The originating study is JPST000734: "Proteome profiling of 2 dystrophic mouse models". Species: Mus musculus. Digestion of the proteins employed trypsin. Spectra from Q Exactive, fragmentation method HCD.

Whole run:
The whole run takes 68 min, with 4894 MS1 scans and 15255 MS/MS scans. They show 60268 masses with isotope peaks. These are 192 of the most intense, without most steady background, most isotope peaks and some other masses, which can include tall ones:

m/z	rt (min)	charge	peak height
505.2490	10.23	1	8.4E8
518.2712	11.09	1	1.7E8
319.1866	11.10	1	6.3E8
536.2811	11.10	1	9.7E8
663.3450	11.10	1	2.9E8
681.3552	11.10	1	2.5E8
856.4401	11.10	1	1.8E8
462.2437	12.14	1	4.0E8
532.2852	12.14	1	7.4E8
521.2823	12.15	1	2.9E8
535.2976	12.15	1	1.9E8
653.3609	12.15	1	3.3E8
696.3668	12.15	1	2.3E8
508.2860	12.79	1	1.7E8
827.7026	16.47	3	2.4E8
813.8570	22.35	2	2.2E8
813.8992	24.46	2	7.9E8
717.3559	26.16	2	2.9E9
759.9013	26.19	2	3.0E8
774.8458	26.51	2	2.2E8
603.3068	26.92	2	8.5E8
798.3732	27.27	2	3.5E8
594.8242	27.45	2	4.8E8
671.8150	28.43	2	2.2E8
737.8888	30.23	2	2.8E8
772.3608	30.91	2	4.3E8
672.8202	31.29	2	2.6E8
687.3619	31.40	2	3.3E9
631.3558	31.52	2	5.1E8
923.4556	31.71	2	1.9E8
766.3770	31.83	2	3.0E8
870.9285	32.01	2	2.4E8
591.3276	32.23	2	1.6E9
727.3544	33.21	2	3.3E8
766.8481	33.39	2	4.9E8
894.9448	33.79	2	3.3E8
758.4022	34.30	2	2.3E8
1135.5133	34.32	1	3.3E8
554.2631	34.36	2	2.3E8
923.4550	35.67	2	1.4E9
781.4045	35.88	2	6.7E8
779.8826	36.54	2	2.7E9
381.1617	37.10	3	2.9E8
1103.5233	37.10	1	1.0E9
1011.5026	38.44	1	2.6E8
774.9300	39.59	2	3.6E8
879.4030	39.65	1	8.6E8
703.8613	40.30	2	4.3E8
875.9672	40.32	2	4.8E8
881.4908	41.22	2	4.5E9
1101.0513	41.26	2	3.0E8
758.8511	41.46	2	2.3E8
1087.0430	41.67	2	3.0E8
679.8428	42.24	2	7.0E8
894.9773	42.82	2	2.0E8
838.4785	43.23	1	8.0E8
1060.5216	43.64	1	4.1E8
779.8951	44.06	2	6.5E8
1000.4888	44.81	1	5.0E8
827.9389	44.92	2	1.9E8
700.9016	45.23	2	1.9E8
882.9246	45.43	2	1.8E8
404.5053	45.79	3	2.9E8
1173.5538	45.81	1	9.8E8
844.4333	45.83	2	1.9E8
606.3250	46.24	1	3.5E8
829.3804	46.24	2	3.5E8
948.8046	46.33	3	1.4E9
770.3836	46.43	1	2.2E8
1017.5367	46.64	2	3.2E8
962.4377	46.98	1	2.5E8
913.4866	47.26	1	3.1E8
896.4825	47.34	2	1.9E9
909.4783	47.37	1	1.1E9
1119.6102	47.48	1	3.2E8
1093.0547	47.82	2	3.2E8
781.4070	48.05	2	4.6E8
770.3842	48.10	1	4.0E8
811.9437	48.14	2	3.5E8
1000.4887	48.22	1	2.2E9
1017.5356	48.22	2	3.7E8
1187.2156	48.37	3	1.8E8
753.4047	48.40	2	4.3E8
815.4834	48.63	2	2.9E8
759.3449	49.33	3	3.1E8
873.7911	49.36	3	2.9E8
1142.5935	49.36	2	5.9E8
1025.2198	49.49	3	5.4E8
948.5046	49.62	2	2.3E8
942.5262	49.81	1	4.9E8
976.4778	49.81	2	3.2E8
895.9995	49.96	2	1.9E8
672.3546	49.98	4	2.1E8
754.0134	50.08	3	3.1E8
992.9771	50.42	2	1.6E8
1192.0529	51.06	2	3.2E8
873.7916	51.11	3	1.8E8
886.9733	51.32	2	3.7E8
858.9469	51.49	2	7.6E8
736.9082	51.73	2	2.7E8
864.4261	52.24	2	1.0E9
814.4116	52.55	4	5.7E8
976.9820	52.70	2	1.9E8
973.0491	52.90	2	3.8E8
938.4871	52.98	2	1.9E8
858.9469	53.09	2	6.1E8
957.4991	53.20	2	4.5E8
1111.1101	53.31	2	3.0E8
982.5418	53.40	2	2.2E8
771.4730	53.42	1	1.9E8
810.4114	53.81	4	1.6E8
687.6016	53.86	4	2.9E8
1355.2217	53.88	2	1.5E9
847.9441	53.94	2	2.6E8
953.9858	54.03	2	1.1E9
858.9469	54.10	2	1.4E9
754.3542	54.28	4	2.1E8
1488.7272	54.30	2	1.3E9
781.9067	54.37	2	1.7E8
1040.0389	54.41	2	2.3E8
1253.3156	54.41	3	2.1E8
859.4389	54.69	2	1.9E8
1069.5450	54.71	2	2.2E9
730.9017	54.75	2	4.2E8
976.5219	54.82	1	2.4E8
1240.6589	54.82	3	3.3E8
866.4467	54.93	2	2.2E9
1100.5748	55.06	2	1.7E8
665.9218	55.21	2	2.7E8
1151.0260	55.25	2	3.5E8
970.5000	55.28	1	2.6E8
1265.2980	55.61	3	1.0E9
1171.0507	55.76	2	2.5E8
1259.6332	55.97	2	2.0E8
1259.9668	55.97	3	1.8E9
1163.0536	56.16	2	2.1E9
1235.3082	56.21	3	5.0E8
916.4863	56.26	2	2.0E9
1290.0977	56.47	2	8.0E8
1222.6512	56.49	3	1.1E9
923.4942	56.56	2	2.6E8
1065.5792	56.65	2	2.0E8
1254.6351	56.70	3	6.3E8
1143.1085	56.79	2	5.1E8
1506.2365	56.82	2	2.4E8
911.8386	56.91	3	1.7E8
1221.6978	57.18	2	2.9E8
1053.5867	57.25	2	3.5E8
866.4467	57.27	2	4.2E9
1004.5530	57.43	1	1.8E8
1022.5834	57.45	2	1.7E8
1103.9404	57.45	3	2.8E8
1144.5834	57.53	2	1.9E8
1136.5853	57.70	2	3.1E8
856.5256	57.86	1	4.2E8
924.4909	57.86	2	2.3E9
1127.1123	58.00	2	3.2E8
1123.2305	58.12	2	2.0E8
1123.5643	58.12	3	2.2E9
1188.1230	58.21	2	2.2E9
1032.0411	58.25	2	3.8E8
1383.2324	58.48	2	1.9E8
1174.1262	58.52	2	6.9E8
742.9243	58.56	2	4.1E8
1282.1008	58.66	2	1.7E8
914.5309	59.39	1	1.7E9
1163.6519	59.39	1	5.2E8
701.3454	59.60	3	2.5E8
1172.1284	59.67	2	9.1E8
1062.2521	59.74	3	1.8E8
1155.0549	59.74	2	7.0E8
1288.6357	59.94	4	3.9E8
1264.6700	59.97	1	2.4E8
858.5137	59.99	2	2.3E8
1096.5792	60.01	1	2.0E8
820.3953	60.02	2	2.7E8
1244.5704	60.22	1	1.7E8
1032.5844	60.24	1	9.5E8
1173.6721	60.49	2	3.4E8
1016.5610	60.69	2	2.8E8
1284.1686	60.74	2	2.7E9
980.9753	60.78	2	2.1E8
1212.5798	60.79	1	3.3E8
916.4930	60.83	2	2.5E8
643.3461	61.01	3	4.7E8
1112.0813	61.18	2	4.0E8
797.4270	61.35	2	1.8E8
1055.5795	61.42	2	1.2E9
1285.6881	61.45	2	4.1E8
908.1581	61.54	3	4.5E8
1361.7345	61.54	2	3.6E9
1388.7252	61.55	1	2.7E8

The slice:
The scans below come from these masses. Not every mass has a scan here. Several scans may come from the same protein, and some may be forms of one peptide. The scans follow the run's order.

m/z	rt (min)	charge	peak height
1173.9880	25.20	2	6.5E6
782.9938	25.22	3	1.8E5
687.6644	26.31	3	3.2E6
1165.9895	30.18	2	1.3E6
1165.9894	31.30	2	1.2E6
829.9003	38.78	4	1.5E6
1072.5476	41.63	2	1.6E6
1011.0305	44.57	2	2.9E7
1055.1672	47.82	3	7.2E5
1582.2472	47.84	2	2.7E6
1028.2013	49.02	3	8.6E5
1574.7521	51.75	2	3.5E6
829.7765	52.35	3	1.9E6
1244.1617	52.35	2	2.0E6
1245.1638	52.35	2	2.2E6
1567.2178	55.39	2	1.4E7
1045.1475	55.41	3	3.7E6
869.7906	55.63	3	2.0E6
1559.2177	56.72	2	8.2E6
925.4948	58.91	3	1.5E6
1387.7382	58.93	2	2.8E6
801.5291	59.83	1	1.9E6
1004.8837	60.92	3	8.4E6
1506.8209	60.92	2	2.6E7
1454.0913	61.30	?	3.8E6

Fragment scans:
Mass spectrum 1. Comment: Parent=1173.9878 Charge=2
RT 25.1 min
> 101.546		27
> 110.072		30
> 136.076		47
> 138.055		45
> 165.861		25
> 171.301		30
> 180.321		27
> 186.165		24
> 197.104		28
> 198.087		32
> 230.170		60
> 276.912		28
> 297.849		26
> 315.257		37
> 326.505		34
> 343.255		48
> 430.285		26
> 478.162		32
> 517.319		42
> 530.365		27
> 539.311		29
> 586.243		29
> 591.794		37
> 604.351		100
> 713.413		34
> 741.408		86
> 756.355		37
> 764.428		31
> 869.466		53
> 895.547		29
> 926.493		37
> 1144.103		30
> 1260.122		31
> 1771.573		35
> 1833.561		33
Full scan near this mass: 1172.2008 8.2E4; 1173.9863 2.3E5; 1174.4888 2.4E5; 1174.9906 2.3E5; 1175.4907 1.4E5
Peak annotations: 110.07 (immonium H); 136.08 (immonium Y); 230.17 (whole tag); 315.26 (a1); 343.26 (b1); 430.29 (b2); 478.16 (y4-H2O); 517.32 (b3); 604.35 (b4); 713.41 (a5); 741.41 (b5); 869.47 (b6); 926.49 (b7)
Putative IDs:
1) (tmt)-LSSSHQGM(ox)GDEEAYNM(ox)DTN (prob. 90%)
From: Ubiquitin carboxyl-terminal hydrolase 4 (Usp4, P35123)

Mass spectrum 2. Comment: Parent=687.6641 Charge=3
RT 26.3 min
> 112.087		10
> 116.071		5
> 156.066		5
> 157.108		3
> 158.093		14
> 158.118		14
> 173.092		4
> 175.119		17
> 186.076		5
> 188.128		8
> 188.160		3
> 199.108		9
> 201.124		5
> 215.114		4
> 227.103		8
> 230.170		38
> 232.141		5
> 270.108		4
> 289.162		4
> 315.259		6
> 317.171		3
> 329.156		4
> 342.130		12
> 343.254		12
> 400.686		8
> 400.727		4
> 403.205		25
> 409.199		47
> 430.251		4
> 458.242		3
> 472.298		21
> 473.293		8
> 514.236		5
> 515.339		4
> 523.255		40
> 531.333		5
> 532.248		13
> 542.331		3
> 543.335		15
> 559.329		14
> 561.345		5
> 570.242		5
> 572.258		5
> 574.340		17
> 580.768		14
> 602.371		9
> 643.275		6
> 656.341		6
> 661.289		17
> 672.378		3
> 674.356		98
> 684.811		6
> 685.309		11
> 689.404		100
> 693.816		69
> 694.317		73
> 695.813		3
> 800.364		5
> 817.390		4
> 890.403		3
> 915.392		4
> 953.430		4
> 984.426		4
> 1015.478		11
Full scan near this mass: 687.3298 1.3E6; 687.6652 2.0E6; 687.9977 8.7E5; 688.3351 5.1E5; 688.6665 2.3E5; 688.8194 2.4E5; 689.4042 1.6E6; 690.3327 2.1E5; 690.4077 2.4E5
Peak annotations: 112.09 (immonium R-NH3); 157.11 (y1-H2O); 158.09 (y1-NH3); 175.12 (y1); 199.11 (internal PE-CO); 215.11 (y2-NH3); 227.10 (internal PE); 230.17 (whole tag); 232.14 (y2); 329.16 (y3-NH3); 342.13 (internal DPE); 400.69 (y7-NH3²⁺); 403.21 (y4); 409.20 (y7²⁺); 514.24 (y5-H2O); 523.26 (y9²⁺); 531.33 (a2); 532.25 (y5); 559.33 (b2); 570.24 (internal K(succ)DPE); 572.26 (y10-NH3²⁺); 580.77 (y10²⁺); 643.28 (y6-H2O); 656.34 (b3-H2O); 661.29 (y6); 674.36 (b3); 684.81 (y12-H2O²⁺); 685.31 (y12-NH3²⁺); 693.82 (y12²⁺); 694.32 (y12²⁺ isotope); 800.36 (y7-NH3); 817.39 (y7); 915.39 (y8-NH3); 1015.48 (b6)
Putative IDs:
1) (tmt)-TK(succ)DPEDLDREEGNGR picked at isotope +1 (prob. 90%)
From: Nexilin (Nexn, Q7TPW1)

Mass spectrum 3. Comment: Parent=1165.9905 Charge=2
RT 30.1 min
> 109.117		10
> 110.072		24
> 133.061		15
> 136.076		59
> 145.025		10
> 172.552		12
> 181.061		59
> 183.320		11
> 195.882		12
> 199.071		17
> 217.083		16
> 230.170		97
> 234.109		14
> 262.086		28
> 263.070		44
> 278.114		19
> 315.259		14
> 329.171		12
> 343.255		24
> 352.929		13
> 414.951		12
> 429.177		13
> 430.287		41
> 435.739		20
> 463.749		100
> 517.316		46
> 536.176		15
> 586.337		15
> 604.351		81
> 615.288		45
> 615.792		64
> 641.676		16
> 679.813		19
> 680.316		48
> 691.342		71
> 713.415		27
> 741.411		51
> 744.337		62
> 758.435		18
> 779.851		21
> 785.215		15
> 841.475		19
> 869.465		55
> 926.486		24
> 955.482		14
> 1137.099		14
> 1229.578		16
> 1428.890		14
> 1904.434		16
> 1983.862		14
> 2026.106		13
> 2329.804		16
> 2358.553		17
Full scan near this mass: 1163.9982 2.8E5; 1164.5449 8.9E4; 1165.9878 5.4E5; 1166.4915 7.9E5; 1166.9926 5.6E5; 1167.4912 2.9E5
Relative to scan 1, the neutral mass is about 15.99 Da lighter. Shared peaks include that scan's b1, b2, b3, b4, b5, b6 and b7.
Peak annotations: 110.07 (immonium H); 133.06 (y1); 136.08 (immonium Y); 217.08 (y2-NH3); 230.17 (whole tag); 234.11 (y2); 262.09 (internal NM(ox)); 263.07 (internal M(ox)D); 278.11 (internal YN); 315.26 (a1); 343.26 (b1); 430.29 (b2); 517.32 (b3); 586.34 (b4-H2O); 604.35 (b4); 615.29 (b10²⁺); 615.79 (b10²⁺ isotope); 679.81 (b11²⁺); 713.42 (a5); 741.41 (b5); 744.34 (b12²⁺); 779.85 (b13²⁺); 841.48 (a6); 869.47 (b6); 926.49 (b7); 1229.58 (b10)
Putative IDs:
1) (tmt)-LSSSHQGMGDEEAYNM(ox)DTN (prob. 99%)
From: Ubiquitin carboxyl-terminal hydrolase 4 (Usp4, P35123)

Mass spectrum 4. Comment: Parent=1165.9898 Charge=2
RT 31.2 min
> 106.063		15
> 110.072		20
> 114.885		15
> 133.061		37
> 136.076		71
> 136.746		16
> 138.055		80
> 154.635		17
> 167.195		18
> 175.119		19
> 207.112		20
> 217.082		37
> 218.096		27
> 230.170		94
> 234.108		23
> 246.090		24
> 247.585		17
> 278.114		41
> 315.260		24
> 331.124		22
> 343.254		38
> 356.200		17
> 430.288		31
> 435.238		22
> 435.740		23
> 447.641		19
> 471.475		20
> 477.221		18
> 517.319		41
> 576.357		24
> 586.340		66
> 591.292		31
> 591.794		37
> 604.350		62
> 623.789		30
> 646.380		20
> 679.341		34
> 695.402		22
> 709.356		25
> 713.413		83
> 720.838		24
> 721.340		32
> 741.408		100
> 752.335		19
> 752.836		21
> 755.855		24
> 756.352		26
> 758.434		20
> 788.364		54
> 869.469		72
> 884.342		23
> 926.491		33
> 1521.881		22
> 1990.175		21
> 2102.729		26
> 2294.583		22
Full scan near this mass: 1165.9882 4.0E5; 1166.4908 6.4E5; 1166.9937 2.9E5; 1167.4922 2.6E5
The same precursor as scan 3. A modification may sit on another residue here, which would move the fragments between the two sites. Shared peaks include scan 3's b2, b3, b4, b5, b6, b7, y1 and y2.
Peak annotations: 110.07 (immonium H); 133.06 (y1); 136.08 (immonium Y); 217.08 (y2-NH3); 230.17 (whole tag); 234.11 (y2); 315.26 (a1); 331.12 (y3-H2O); 343.25 (b1); 430.29 (b2); 517.32 (b3); 576.36 (a4); 586.34 (b4-H2O); 604.35 (b4); 713.41 (a5); 741.41 (b5); 752.34 (b12²⁺); 752.84 (b12²⁺ isotope); 869.47 (b6); 926.49 (b7)
Putative IDs:
1) (tmt)-LSSSHQGM(ox)GDEEAYNMDTN (prob. 90%)
2) (tmt)-LSSSHQGMGDEEAYNM(ox)DTN (prob. 5%)
The peaks do not settle the modification site.
From: Ubiquitin carboxyl-terminal hydrolase 4 (Usp4, P35123)

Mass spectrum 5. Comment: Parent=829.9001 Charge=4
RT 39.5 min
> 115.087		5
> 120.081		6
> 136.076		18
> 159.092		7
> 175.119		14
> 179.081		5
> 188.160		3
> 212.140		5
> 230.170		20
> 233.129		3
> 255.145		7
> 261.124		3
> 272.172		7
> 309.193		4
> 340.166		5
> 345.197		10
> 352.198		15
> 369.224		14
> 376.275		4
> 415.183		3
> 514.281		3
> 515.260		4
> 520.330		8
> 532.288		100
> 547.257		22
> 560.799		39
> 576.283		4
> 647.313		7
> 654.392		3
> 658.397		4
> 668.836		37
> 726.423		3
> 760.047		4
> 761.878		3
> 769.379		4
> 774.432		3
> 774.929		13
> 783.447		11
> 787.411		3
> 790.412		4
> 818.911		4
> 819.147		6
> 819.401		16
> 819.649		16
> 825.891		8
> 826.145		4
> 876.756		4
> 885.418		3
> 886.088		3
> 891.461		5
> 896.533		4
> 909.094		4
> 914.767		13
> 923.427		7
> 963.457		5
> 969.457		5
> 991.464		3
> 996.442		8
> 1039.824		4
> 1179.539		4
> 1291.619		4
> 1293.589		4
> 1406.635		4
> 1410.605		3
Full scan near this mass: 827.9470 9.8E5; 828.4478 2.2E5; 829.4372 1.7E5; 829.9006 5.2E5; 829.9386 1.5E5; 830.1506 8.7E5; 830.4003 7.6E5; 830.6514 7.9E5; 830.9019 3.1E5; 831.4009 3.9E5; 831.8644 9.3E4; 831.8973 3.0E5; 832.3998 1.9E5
Peak annotations: 120.08 (immonium F); 136.08 (immonium Y); 159.09 (immonium W); 175.12 (y1); 230.17 (whole tag); 233.13 (internal YP-CO); 255.15 (y2-NH3); 261.12 (internal YP); 272.17 (y2); 345.20 (b1); 352.20 (y3-NH3); 369.22 (y3); 415.18 (internal PTTD); 514.28 (y4-H2O); 515.26 (y4-NH3); 532.29 (y4); 547.26 (b3); 560.80 (b6²⁺); 647.31 (y5); 668.84 (b8²⁺); 761.88 (b9²⁺); 991.46 (y23³⁺); 996.44 (y8)
Putative IDs:
1) (tmt)-DSDK(tmt)TDTDWR(cit)ARPTTDSFDDYPPR (prob. 35%)
2) (tmt)-DSDK(tmt)TDTDWRAR(cit)PTTDSFDDYPPR (prob. 30%)
3) (tmt)-DSDK(tmt)TDTDWRARPTTDSFDDYPPR picked at isotope +1 (prob. 20%)
4) other (prob. 15%)
From: Eukaryotic translation initiation factor 4B (Eif4b, Q8BGD9)

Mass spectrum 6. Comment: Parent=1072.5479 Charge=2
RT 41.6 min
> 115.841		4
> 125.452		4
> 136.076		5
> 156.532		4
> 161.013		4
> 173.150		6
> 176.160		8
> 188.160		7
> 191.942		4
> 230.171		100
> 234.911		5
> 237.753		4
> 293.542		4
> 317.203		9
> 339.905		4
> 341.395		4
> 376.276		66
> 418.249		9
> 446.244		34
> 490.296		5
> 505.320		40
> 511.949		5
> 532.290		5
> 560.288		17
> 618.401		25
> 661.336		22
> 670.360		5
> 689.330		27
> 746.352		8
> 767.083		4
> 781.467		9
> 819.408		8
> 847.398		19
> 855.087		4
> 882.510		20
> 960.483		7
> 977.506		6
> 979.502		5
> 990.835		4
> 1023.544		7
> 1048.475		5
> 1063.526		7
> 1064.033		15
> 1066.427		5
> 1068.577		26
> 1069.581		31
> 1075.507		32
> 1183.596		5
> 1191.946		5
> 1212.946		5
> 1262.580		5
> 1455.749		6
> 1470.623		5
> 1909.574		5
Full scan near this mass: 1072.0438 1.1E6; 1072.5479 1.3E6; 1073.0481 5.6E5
Peak annotations: 136.08 (immonium Y); 230.17 (whole tag); 317.20 (b1); 376.28 (y1); 418.25 (a2); 446.24 (b2); 505.32 (y2); 532.29 (a3); 560.29 (b3); 618.40 (y3); 661.34 (a4); 689.33 (b4); 746.35 (b5); 781.47 (y4); 819.41 (a6); 847.40 (b6); 882.51 (y5); 960.48 (b7); 1063.53 (p-NH3²⁺); 1064.03 (p-NH3²⁺ isotope); 1068.58 (y7); 1069.58 (y7 isotope); 1075.51 (b8); 1183.60 (y8)
Putative IDs:
1) (tmt)-SENEGTLDGETYIEK(tmt) picked at isotope +1 (prob. 99%)
From: Kinesin-like protein KIF13A (Kif13a, Q9EQW7)

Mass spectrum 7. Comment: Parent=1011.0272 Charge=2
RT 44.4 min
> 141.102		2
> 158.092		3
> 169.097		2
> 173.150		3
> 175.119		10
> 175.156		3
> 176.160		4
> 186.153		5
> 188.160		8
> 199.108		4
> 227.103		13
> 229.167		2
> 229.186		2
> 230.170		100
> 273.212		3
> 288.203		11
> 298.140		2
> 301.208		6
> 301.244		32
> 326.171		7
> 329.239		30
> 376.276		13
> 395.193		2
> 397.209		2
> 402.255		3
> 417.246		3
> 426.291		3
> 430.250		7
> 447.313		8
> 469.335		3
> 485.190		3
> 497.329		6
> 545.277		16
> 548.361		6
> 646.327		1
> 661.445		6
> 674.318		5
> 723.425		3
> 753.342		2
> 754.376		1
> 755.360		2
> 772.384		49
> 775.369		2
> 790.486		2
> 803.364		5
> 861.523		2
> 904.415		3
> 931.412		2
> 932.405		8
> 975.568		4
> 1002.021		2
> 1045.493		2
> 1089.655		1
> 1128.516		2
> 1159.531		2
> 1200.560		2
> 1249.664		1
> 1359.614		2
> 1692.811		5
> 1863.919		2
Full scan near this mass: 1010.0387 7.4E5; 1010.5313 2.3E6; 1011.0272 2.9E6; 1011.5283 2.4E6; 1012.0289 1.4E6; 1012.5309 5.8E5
Peak annotations: 230.17 (whole tag); 273.21 (a1); 301.21 (b1); 376.28 (y1); 402.26 (a2); 430.25 (b2); 447.31 (y2); 545.28 (b3); 548.36 (y3); 646.33 (a4); 661.45 (y4); 674.32 (b4); 775.37 (a5); 790.49 (y5); 803.36 (b5); 861.52 (y6); 904.42 (a6); 932.41 (b6); 975.57 (y7); 1002.02 (p-NH3²⁺); 1045.49 (b7); 1159.53 (b8); 1359.61 (b10)
Putative IDs:
1) (tmt)-AEDEEEINAELTAK(tmt) picked at isotope +1 (prob. 90%)
From: Myosin-4 (Myh4, Q5SX39) (or a close relative)

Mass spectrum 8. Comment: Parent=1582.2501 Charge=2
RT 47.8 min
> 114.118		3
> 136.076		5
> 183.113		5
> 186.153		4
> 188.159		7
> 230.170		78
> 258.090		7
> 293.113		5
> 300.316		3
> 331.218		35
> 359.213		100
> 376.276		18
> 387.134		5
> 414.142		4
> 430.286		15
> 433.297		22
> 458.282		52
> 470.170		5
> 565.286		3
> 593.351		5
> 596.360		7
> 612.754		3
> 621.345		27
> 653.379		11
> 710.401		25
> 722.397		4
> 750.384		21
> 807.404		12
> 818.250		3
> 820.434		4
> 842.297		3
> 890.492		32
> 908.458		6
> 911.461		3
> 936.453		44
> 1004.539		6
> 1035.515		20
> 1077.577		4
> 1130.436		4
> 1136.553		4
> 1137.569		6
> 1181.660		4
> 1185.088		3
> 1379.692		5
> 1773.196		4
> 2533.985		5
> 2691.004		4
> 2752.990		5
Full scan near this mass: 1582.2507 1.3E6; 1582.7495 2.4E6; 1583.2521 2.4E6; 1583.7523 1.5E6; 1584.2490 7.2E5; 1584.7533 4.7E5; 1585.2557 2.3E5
Peak annotations: 136.08 (immonium Y); 230.17 (whole tag); 258.09 (internal PC(cam)); 293.11 (internal YE); 331.22 (a1); 359.21 (b1); 376.28 (y1); 387.13 (internal PC(cam)E); 430.29 (a2); 433.30 (y2); 458.28 (b2); 593.35 (a3); 596.36 (y3); 621.35 (b3); 653.38 (y4); 710.40 (y5); 750.38 (b4); 807.40 (b5); 890.49 (y7-CH4SO); 908.46 (a6); 936.45 (b6); 1004.54 (y8-CH4SO); 1035.52 (b7); 1136.55 (b8)
Putative IDs:
1) (tmt)-EVYEGEVTELTPC(cam)ETENPM(ox)GGYGK(tmt) (prob. 99%)
From: RuvB-like 1 (Ruvbl1, P60122)

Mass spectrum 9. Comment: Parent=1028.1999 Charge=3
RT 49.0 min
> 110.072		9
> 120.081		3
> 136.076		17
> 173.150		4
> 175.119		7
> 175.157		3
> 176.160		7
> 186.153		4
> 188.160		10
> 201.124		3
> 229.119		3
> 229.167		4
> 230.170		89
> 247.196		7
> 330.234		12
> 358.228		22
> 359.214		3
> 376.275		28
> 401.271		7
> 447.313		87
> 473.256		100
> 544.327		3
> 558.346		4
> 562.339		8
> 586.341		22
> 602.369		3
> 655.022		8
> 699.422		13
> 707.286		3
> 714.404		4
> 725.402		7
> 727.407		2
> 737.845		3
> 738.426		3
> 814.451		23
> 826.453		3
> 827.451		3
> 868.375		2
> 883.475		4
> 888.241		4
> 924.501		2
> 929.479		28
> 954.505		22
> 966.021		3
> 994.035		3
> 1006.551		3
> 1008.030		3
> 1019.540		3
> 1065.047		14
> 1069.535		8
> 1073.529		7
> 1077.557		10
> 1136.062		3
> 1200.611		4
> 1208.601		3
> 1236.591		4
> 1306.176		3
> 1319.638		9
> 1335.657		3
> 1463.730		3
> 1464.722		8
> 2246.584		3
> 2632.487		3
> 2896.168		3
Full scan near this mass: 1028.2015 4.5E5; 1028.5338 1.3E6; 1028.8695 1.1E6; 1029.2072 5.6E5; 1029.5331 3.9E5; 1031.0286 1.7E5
Peak annotations: 136.08 (immonium Y); 201.12 (internal DI-CO); 229.12 (internal DI); 230.17 (whole tag); 330.23 (a1); 358.23 (b1); 376.28 (y1); 447.31 (y2); 473.26 (b2); 544.33 (y3-H2O); 558.35 (a3); 562.34 (y3); 586.34 (b3); 699.42 (b4); 725.40 (y4); 814.45 (b5); 826.45 (y5); 883.48 (y6); 929.48 (b6); 954.51 (y7); 1065.05 (b15²⁺); 1069.54 (y8); 1073.53 (b8); 1077.56 (y16²⁺); 1208.60 (a9); 1236.59 (b9); 1335.66 (b10)
Putative IDs:
1) (tmt)-QDILDDSGYVSAYK(tmt)N(deam)AGTYDAK(tmt) (prob. 99%)
From: Tubulin polymerization-promoting protein family member 3 (Tppp3, Q9CRB6)

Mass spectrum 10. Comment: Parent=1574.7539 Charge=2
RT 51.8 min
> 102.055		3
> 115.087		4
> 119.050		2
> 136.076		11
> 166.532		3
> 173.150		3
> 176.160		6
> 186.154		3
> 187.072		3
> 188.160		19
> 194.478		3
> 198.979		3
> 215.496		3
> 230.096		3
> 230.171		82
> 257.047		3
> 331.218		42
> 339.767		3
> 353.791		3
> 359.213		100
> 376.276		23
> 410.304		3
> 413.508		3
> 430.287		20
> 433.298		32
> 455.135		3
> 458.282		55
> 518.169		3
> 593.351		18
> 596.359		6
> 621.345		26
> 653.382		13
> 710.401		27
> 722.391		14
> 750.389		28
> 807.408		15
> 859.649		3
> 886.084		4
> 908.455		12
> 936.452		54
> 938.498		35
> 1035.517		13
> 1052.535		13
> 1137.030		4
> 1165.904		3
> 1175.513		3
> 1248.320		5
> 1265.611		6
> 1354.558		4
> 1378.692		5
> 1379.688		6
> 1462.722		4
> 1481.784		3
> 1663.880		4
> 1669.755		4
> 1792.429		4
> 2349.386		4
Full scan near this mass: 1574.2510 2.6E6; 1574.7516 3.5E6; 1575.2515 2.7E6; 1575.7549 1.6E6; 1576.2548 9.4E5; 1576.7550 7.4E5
Peak annotations: 102.06 (immonium E); 136.08 (immonium Y); 187.07 (internal EG); 230.17 (whole tag); 331.22 (a1); 359.21 (b1); 376.28 (y1); 430.29 (a2); 433.30 (y2); 458.28 (b2); 593.35 (a3); 596.36 (y3); 621.35 (b3); 653.38 (y4); 710.40 (y5); 722.39 (a4); 750.39 (b4); 807.41 (b5); 908.46 (a6); 936.45 (b6); 938.50 (y7); 1035.52 (b7); 1052.54 (y8); 1265.61 (b9); 1378.69 (b10); 1379.69 (b10 isotope)
Putative IDs:
1) (tmt)-EVYEGEVTELTPC(cam)ETENPMGGYGK(tmt) picked at isotope +1 (prob. 99%)
From: RuvB-like 1 (Ruvbl1, P60122)

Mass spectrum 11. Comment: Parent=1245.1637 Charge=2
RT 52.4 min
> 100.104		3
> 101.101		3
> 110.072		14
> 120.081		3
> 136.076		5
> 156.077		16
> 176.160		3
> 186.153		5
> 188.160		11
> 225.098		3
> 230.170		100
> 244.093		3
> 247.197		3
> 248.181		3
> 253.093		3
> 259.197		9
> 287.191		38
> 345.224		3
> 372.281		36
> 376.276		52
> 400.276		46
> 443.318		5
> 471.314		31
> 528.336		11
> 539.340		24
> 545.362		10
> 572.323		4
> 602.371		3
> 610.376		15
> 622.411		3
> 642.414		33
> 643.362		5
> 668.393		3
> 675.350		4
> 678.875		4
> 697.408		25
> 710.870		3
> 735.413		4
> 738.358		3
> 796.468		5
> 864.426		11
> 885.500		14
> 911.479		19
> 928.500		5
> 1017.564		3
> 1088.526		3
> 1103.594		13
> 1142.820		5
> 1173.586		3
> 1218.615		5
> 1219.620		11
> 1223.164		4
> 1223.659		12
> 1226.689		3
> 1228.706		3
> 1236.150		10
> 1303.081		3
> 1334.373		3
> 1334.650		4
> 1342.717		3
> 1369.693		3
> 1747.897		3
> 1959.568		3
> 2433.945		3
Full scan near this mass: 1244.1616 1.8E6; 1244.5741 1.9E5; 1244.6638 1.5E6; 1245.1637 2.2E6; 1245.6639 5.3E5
Peak annotations: 136.08 (immonium Y); 230.17 (whole tag); 259.20 (a1); 287.19 (b1); 372.28 (a2); 376.28 (y1); 400.28 (b2); 443.32 (a3); 471.31 (b3); 528.34 (b4); 539.34 (y2); 610.38 (y3); 697.41 (y4); 911.48 (b7-NH3); 928.50 (b7); 1103.59 (y8); 1218.62 (y9); 1219.62 (y9 isotope)
Putative IDs:
1) (tmt)-GIAGRQ(deam)DILDDSGYVSAYK(tmt) picked at isotope +2 (prob. 90%)
From: Tubulin polymerization-promoting protein family member 3 (Tppp3, Q9CRB6)

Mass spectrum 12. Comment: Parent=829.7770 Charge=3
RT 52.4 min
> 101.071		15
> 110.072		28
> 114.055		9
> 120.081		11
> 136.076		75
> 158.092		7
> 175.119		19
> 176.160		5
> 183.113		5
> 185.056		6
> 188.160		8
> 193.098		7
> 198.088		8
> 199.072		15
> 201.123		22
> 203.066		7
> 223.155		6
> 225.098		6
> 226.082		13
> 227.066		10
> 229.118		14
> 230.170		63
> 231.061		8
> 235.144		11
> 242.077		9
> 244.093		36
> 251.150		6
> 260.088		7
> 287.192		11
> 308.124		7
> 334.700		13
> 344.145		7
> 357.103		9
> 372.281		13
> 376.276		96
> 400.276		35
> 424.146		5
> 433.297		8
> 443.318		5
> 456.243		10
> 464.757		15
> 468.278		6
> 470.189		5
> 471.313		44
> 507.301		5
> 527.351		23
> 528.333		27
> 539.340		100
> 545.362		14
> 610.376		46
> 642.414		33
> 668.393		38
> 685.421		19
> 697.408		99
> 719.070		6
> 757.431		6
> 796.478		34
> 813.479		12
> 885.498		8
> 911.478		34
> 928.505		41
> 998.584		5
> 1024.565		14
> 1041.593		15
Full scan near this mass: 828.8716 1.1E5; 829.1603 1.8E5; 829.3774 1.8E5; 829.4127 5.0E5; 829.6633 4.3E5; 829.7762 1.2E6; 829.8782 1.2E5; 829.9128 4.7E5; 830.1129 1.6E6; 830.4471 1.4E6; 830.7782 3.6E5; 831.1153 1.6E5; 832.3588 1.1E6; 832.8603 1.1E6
Peak annotations: 101.07 (immonium Q); 136.08 (immonium Y); 185.06 (internal DS-H2O); 201.12 (internal DI-CO); 203.07 (internal DS); 229.12 (internal DI); 230.17 (whole tag); 231.06 (internal DD); 242.08 (internal DSG-H2O); 244.09 (internal QD); 260.09 (internal DSG); 287.19 (b1); 308.12 (internal SGY); 334.70 (b5-NH3²⁺); 344.15 (internal LDD); 372.28 (a2); 376.28 (y1); 400.28 (b2); 443.32 (a3); 456.24 (b7-NH3²⁺); 464.76 (b7²⁺); 471.31 (b3); 528.33 (b4); 539.34 (y2); 610.38 (y3); 668.39 (b5-NH3); 685.42 (b5); 697.41 (y4); 796.48 (y5); 813.48 (b6); 911.48 (b7-NH3); 928.51 (b7); 1024.57 (b8-NH3); 1041.59 (b8)
Putative IDs:
1) (tmt)-GIAGR(cit)QDILDDSGYVSAYK(tmt) (prob. 90%)
From: Tubulin polymerization-promoting protein family member 3 (Tppp3, Q9CRB6)

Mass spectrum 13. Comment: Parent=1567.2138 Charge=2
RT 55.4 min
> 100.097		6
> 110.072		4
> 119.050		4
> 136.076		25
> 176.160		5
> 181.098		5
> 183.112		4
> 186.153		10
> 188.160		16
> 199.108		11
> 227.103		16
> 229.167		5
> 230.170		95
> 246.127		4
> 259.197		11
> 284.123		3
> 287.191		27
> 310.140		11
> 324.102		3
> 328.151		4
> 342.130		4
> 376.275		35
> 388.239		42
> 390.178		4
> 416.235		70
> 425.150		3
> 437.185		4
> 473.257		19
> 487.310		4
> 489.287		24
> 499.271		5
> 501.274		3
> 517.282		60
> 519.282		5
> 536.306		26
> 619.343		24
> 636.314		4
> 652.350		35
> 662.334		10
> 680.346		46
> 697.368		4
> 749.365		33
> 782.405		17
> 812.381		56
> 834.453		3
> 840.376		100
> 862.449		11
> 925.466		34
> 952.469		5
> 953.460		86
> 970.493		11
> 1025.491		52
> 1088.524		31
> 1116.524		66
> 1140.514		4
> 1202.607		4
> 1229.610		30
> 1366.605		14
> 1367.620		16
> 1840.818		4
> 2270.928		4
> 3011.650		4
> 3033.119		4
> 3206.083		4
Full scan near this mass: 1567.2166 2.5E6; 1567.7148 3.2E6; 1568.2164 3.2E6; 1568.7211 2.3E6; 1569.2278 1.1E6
Peak annotations: 136.08 (immonium Y); 199.11 (internal PE-CO); 227.10 (internal PE); 230.17 (whole tag); 259.20 (a1); 287.19 (b1); 310.14 (internal PET-H2O); 324.10 (internal YC(cam)); 328.15 (internal PET); 342.13 (internal PED); 376.28 (y1); 388.24 (a2); 416.24 (b2); 425.15 (internal TYC(cam)); 437.19 (internal YC(cam)L); 489.29 (a3); 499.27 (b3-H2O); 517.28 (b3); 519.28 (y2-NH3); 536.31 (y2); 619.34 (y3-CH4SO); 652.35 (a4); 662.33 (b4-H2O); 680.35 (b4); 782.41 (y4-CH4SO); 812.38 (a5); 840.38 (b5); 925.47 (a6); 953.46 (b6); 1025.49 (y7-CH4SO); 1088.52 (a7); 1116.52 (b7); 1140.51 (y8-CH4SO); 1229.61 (b8); 1840.82 (y14-CH4SO)
Putative IDs:
1) (tmt)-GETYC(cam)LYLPETFPEDGGEYM(ox)C(cam)K(tmt) (prob. 90%)
From: Nexilin (Nexn, Q7TPW1)

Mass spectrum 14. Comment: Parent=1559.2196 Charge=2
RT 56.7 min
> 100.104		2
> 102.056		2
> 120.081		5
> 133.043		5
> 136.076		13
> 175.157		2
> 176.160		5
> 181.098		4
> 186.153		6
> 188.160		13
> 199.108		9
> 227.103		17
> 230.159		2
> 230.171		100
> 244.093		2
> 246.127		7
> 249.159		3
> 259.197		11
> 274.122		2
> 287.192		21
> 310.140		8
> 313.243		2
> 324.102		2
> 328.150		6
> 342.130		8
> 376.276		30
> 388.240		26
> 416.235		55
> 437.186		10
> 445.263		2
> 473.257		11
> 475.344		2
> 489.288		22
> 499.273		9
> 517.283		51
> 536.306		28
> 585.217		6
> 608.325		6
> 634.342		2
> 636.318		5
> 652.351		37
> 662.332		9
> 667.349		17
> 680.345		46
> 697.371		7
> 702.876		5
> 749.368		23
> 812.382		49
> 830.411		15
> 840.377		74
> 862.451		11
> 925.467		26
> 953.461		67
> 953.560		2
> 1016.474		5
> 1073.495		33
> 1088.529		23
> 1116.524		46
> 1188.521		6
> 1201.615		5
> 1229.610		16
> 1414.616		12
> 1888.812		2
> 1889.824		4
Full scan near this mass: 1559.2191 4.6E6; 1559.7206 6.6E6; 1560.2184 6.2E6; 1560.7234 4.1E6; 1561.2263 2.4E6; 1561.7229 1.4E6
Against scan 13, the neutral mass is about 15.99 Da lighter. Shared peaks include scan 13's b3, b4, b5, b6, b7, b8, y1 and y2.
Peak annotations: 102.06 (immonium E); 120.08 (immonium F); 133.04 (immonium C(cam)); 136.08 (immonium Y); 199.11 (internal PE-CO); 227.10 (internal PE); 230.17 (whole tag); 244.09 (internal GGE); 246.13 (internal C(cam)L-CO); 259.20 (a1); 274.12 (internal C(cam)L); 287.19 (b1); 310.14 (internal PET-H2O); 324.10 (internal YC(cam)); 328.15 (internal PET); 342.13 (internal PED); 376.28 (y1); 388.24 (a2); 416.24 (b2); 437.19 (internal YC(cam)L); 489.29 (a3); 499.27 (b3-H2O); 517.28 (b3); 536.31 (y2); 585.22 (internal PEDGGE); 652.35 (a4); 662.33 (b4-H2O); 667.35 (y3); 680.35 (b4); 812.38 (a5); 830.41 (y4); 840.38 (b5); 925.47 (a6); 953.46 (b6); 1016.47 (y6); 1073.50 (y7); 1088.53 (a7); 1116.52 (b7); 1188.52 (y8); 1201.62 (a8); 1229.61 (b8); 1414.62 (y10)
Putative IDs:
1) (tmt)-GETYC(cam)LYLPETFPEDGGEYMC(cam)K(tmt) (prob. 99%)
From: Nexilin (Nexn, Q7TPW1)

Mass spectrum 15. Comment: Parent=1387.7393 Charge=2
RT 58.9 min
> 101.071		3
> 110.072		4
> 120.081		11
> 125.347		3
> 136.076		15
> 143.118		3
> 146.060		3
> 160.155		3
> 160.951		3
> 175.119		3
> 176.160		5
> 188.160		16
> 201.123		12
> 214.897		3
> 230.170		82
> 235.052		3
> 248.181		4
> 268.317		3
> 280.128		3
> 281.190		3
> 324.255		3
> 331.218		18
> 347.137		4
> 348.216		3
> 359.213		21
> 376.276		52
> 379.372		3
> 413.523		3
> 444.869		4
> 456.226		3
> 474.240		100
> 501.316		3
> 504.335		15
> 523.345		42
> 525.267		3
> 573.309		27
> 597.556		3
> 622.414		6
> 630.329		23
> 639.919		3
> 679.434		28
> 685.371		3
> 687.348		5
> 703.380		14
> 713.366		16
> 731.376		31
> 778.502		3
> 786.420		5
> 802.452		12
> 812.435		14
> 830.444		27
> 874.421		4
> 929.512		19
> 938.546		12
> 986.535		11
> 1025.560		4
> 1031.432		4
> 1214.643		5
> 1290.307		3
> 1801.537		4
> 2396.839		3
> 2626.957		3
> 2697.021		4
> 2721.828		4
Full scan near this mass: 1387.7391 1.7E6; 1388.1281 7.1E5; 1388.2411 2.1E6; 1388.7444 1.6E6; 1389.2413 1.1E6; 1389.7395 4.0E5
Peak annotations: 120.08 (immonium F); 136.08 (immonium Y); 201.12 (internal TV); 230.17 (whole tag); 331.22 (a1); 347.14 (internal SC(cam)V); 359.21 (b1); 376.28 (y1); 456.23 (b2-H2O); 474.24 (b2); 523.35 (y2); 573.31 (b3); 622.41 (y3); 630.33 (b4); 679.43 (y4); 703.38 (a5); 713.37 (b5-H2O); 731.38 (b5); 778.50 (y5); 802.45 (a6); 812.44 (b6-H2O); 830.44 (b6); 929.51 (b7); 986.54 (b8); 1025.56 (y7); 1214.64 (b10)
Putative IDs:
1) (tmt)-EDVGTVVGIDLGTTYSC(cam)VGVFK(tmt) (prob. 99%)
From: Endoplasmic reticulum chaperone BiP (Hspa5, P20029)

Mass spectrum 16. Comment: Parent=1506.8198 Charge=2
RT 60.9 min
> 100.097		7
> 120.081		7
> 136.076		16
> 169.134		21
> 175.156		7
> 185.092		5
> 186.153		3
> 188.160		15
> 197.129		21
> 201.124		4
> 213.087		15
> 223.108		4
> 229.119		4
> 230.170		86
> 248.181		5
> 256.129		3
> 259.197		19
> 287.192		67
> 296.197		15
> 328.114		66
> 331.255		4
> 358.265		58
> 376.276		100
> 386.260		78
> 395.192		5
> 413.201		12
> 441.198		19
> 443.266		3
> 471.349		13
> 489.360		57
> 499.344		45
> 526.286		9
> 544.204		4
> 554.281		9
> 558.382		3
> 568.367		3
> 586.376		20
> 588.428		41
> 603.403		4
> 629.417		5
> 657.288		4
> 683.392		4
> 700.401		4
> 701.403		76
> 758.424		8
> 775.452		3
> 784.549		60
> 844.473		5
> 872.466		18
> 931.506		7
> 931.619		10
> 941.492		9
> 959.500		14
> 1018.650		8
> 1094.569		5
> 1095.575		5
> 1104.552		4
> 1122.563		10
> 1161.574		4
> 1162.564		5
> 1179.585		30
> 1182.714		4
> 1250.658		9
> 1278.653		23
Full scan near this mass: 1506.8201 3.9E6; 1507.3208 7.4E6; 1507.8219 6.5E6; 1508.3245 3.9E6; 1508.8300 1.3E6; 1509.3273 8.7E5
Peak annotations: 120.08 (immonium F); 136.08 (immonium Y); 169.13 (internal VP-CO); 185.09 (internal PD-CO); 197.13 (internal VP); 201.12 (internal IS); 213.09 (internal PD); 229.12 (internal DL); 230.17 (whole tag); 259.20 (a1); 287.19 (b1); 296.20 (internal PVV); 328.11 (internal PDD); 358.27 (a2); 376.28 (y1); 386.26 (b2); 441.20 (internal PDDL); 443.27 (internal FPVV); 471.35 (a3); 489.36 (y2); 499.34 (b3); 554.28 (internal PDDLL); 558.38 (a4); 568.37 (b4-H2O); 586.38 (b4); 588.43 (y3); 683.39 (b5-H2O); 701.40 (b5); 758.42 (b6); 784.55 (y5); 844.47 (a7); 872.47 (b7); 931.51 (a8); 931.62 (y6); 941.49 (b8-H2O); 959.50 (b8); 1018.65 (y7); 1094.57 (a9); 1095.58 (a9 isotope); 1104.55 (b9-H2O); 1122.56 (b9); 1161.57 (b10-H2O); 1162.56 (b10-NH3); 1179.59 (b10); 1250.66 (a11); 1278.65 (b11)
Putative IDs:
1) (tmt)-GVISDGNSYGVPDDLLYSFPVVIK(tmt) (prob. 99%)
From: Malate dehydrogenase, cytoplasmic (Mdh1, P14152)

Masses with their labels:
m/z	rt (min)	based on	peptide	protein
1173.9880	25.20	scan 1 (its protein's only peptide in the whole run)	(tmt)-LSSSHQGM(ox)GDEEAYNM(ox)DTN	Usp4 (rests on one peptide)
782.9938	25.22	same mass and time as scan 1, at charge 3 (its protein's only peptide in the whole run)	(tmt)-LSSSHQGM(ox)GDEEAYNM(ox)DTN	Usp4 (rests on one peptide)
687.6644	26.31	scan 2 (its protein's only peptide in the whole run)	(tmt)-TK(succ)DPEDLDREEGNGR picked at isotope +1	Nexn (rests on one peptide)
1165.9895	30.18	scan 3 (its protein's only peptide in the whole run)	(tmt)-LSSSHQGMGDEEAYNM(ox)DTN	Usp4 (rests on one peptide)
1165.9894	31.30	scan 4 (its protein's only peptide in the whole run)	(tmt)-LSSSHQGM(ox)GDEEAYNMDTN (site uncertain)	Usp4 (rests on one peptide)
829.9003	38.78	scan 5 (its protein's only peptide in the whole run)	(tmt)-DSDK(tmt)TDTDWR(cit)ARPTTDSFDDYPPR (modification uncertain)	Eif4b (rests on one peptide)
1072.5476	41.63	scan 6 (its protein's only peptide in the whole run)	(tmt)-SENEGTLDGETYIEK(tmt) picked at isotope +1	Kif13a (rests on one peptide)
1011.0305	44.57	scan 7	(tmt)-AEDEEEINAELTAK(tmt) picked at isotope +1	Myh4 (or a close relative)
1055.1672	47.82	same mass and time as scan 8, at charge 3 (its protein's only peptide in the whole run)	(tmt)-EVYEGEVTELTPC(cam)ETENPM(ox)GGYGK(tmt)	Ruvbl1 (rests on one peptide)
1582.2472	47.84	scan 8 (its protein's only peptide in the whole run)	(tmt)-EVYEGEVTELTPC(cam)ETENPM(ox)GGYGK(tmt)	Ruvbl1 (rests on one peptide)
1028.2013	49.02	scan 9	(tmt)-QDILDDSGYVSAYK(tmt)N(deam)AGTYDAK(tmt)	Tppp3
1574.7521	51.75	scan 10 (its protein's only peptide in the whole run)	(tmt)-EVYEGEVTELTPC(cam)ETENPMGGYGK(tmt) picked at isotope +1	Ruvbl1 (rests on one peptide)
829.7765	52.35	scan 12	(tmt)-GIAGR(cit)QDILDDSGYVSAYK(tmt)	Tppp3
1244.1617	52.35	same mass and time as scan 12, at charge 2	(tmt)-GIAGR(cit)QDILDDSGYVSAYK(tmt)	Tppp3
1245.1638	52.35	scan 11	(tmt)-GIAGRQ(deam)DILDDSGYVSAYK(tmt) picked at isotope +2	Tppp3
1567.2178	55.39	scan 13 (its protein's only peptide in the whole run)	(tmt)-GETYC(cam)LYLPETFPEDGGEYM(ox)C(cam)K(tmt)	Nexn (rests on one peptide)
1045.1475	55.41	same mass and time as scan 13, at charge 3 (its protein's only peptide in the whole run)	(tmt)-GETYC(cam)LYLPETFPEDGGEYM(ox)C(cam)K(tmt)	Nexn (rests on one peptide)
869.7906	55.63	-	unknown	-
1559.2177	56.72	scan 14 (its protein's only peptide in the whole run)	(tmt)-GETYC(cam)LYLPETFPEDGGEYMC(cam)K(tmt)	Nexn (rests on one peptide)
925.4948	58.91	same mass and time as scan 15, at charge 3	(tmt)-EDVGTVVGIDLGTTYSC(cam)VGVFK(tmt)	Hspa5
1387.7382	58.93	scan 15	(tmt)-EDVGTVVGIDLGTTYSC(cam)VGVFK(tmt)	Hspa5
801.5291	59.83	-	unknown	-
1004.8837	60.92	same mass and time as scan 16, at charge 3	(tmt)-GVISDGNSYGVPDDLLYSFPVVIK(tmt)	Mdh1
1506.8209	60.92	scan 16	(tmt)-GVISDGNSYGVPDDLLYSFPVVIK(tmt)	Mdh1
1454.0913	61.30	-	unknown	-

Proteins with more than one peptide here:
- Scans 2, 13 and 14: 2 peptides of Nexilin (Nexn, Q7TPW1). These scans cover residues 121-135 and 565-586 of its 607 residues.
- Scans 9, 11 and 12: 2 peptides of Tubulin polymerization-promoting protein family member 3 (Tppp3, Q9CRB6). These scans cover residues 147-173 of its 176 residues.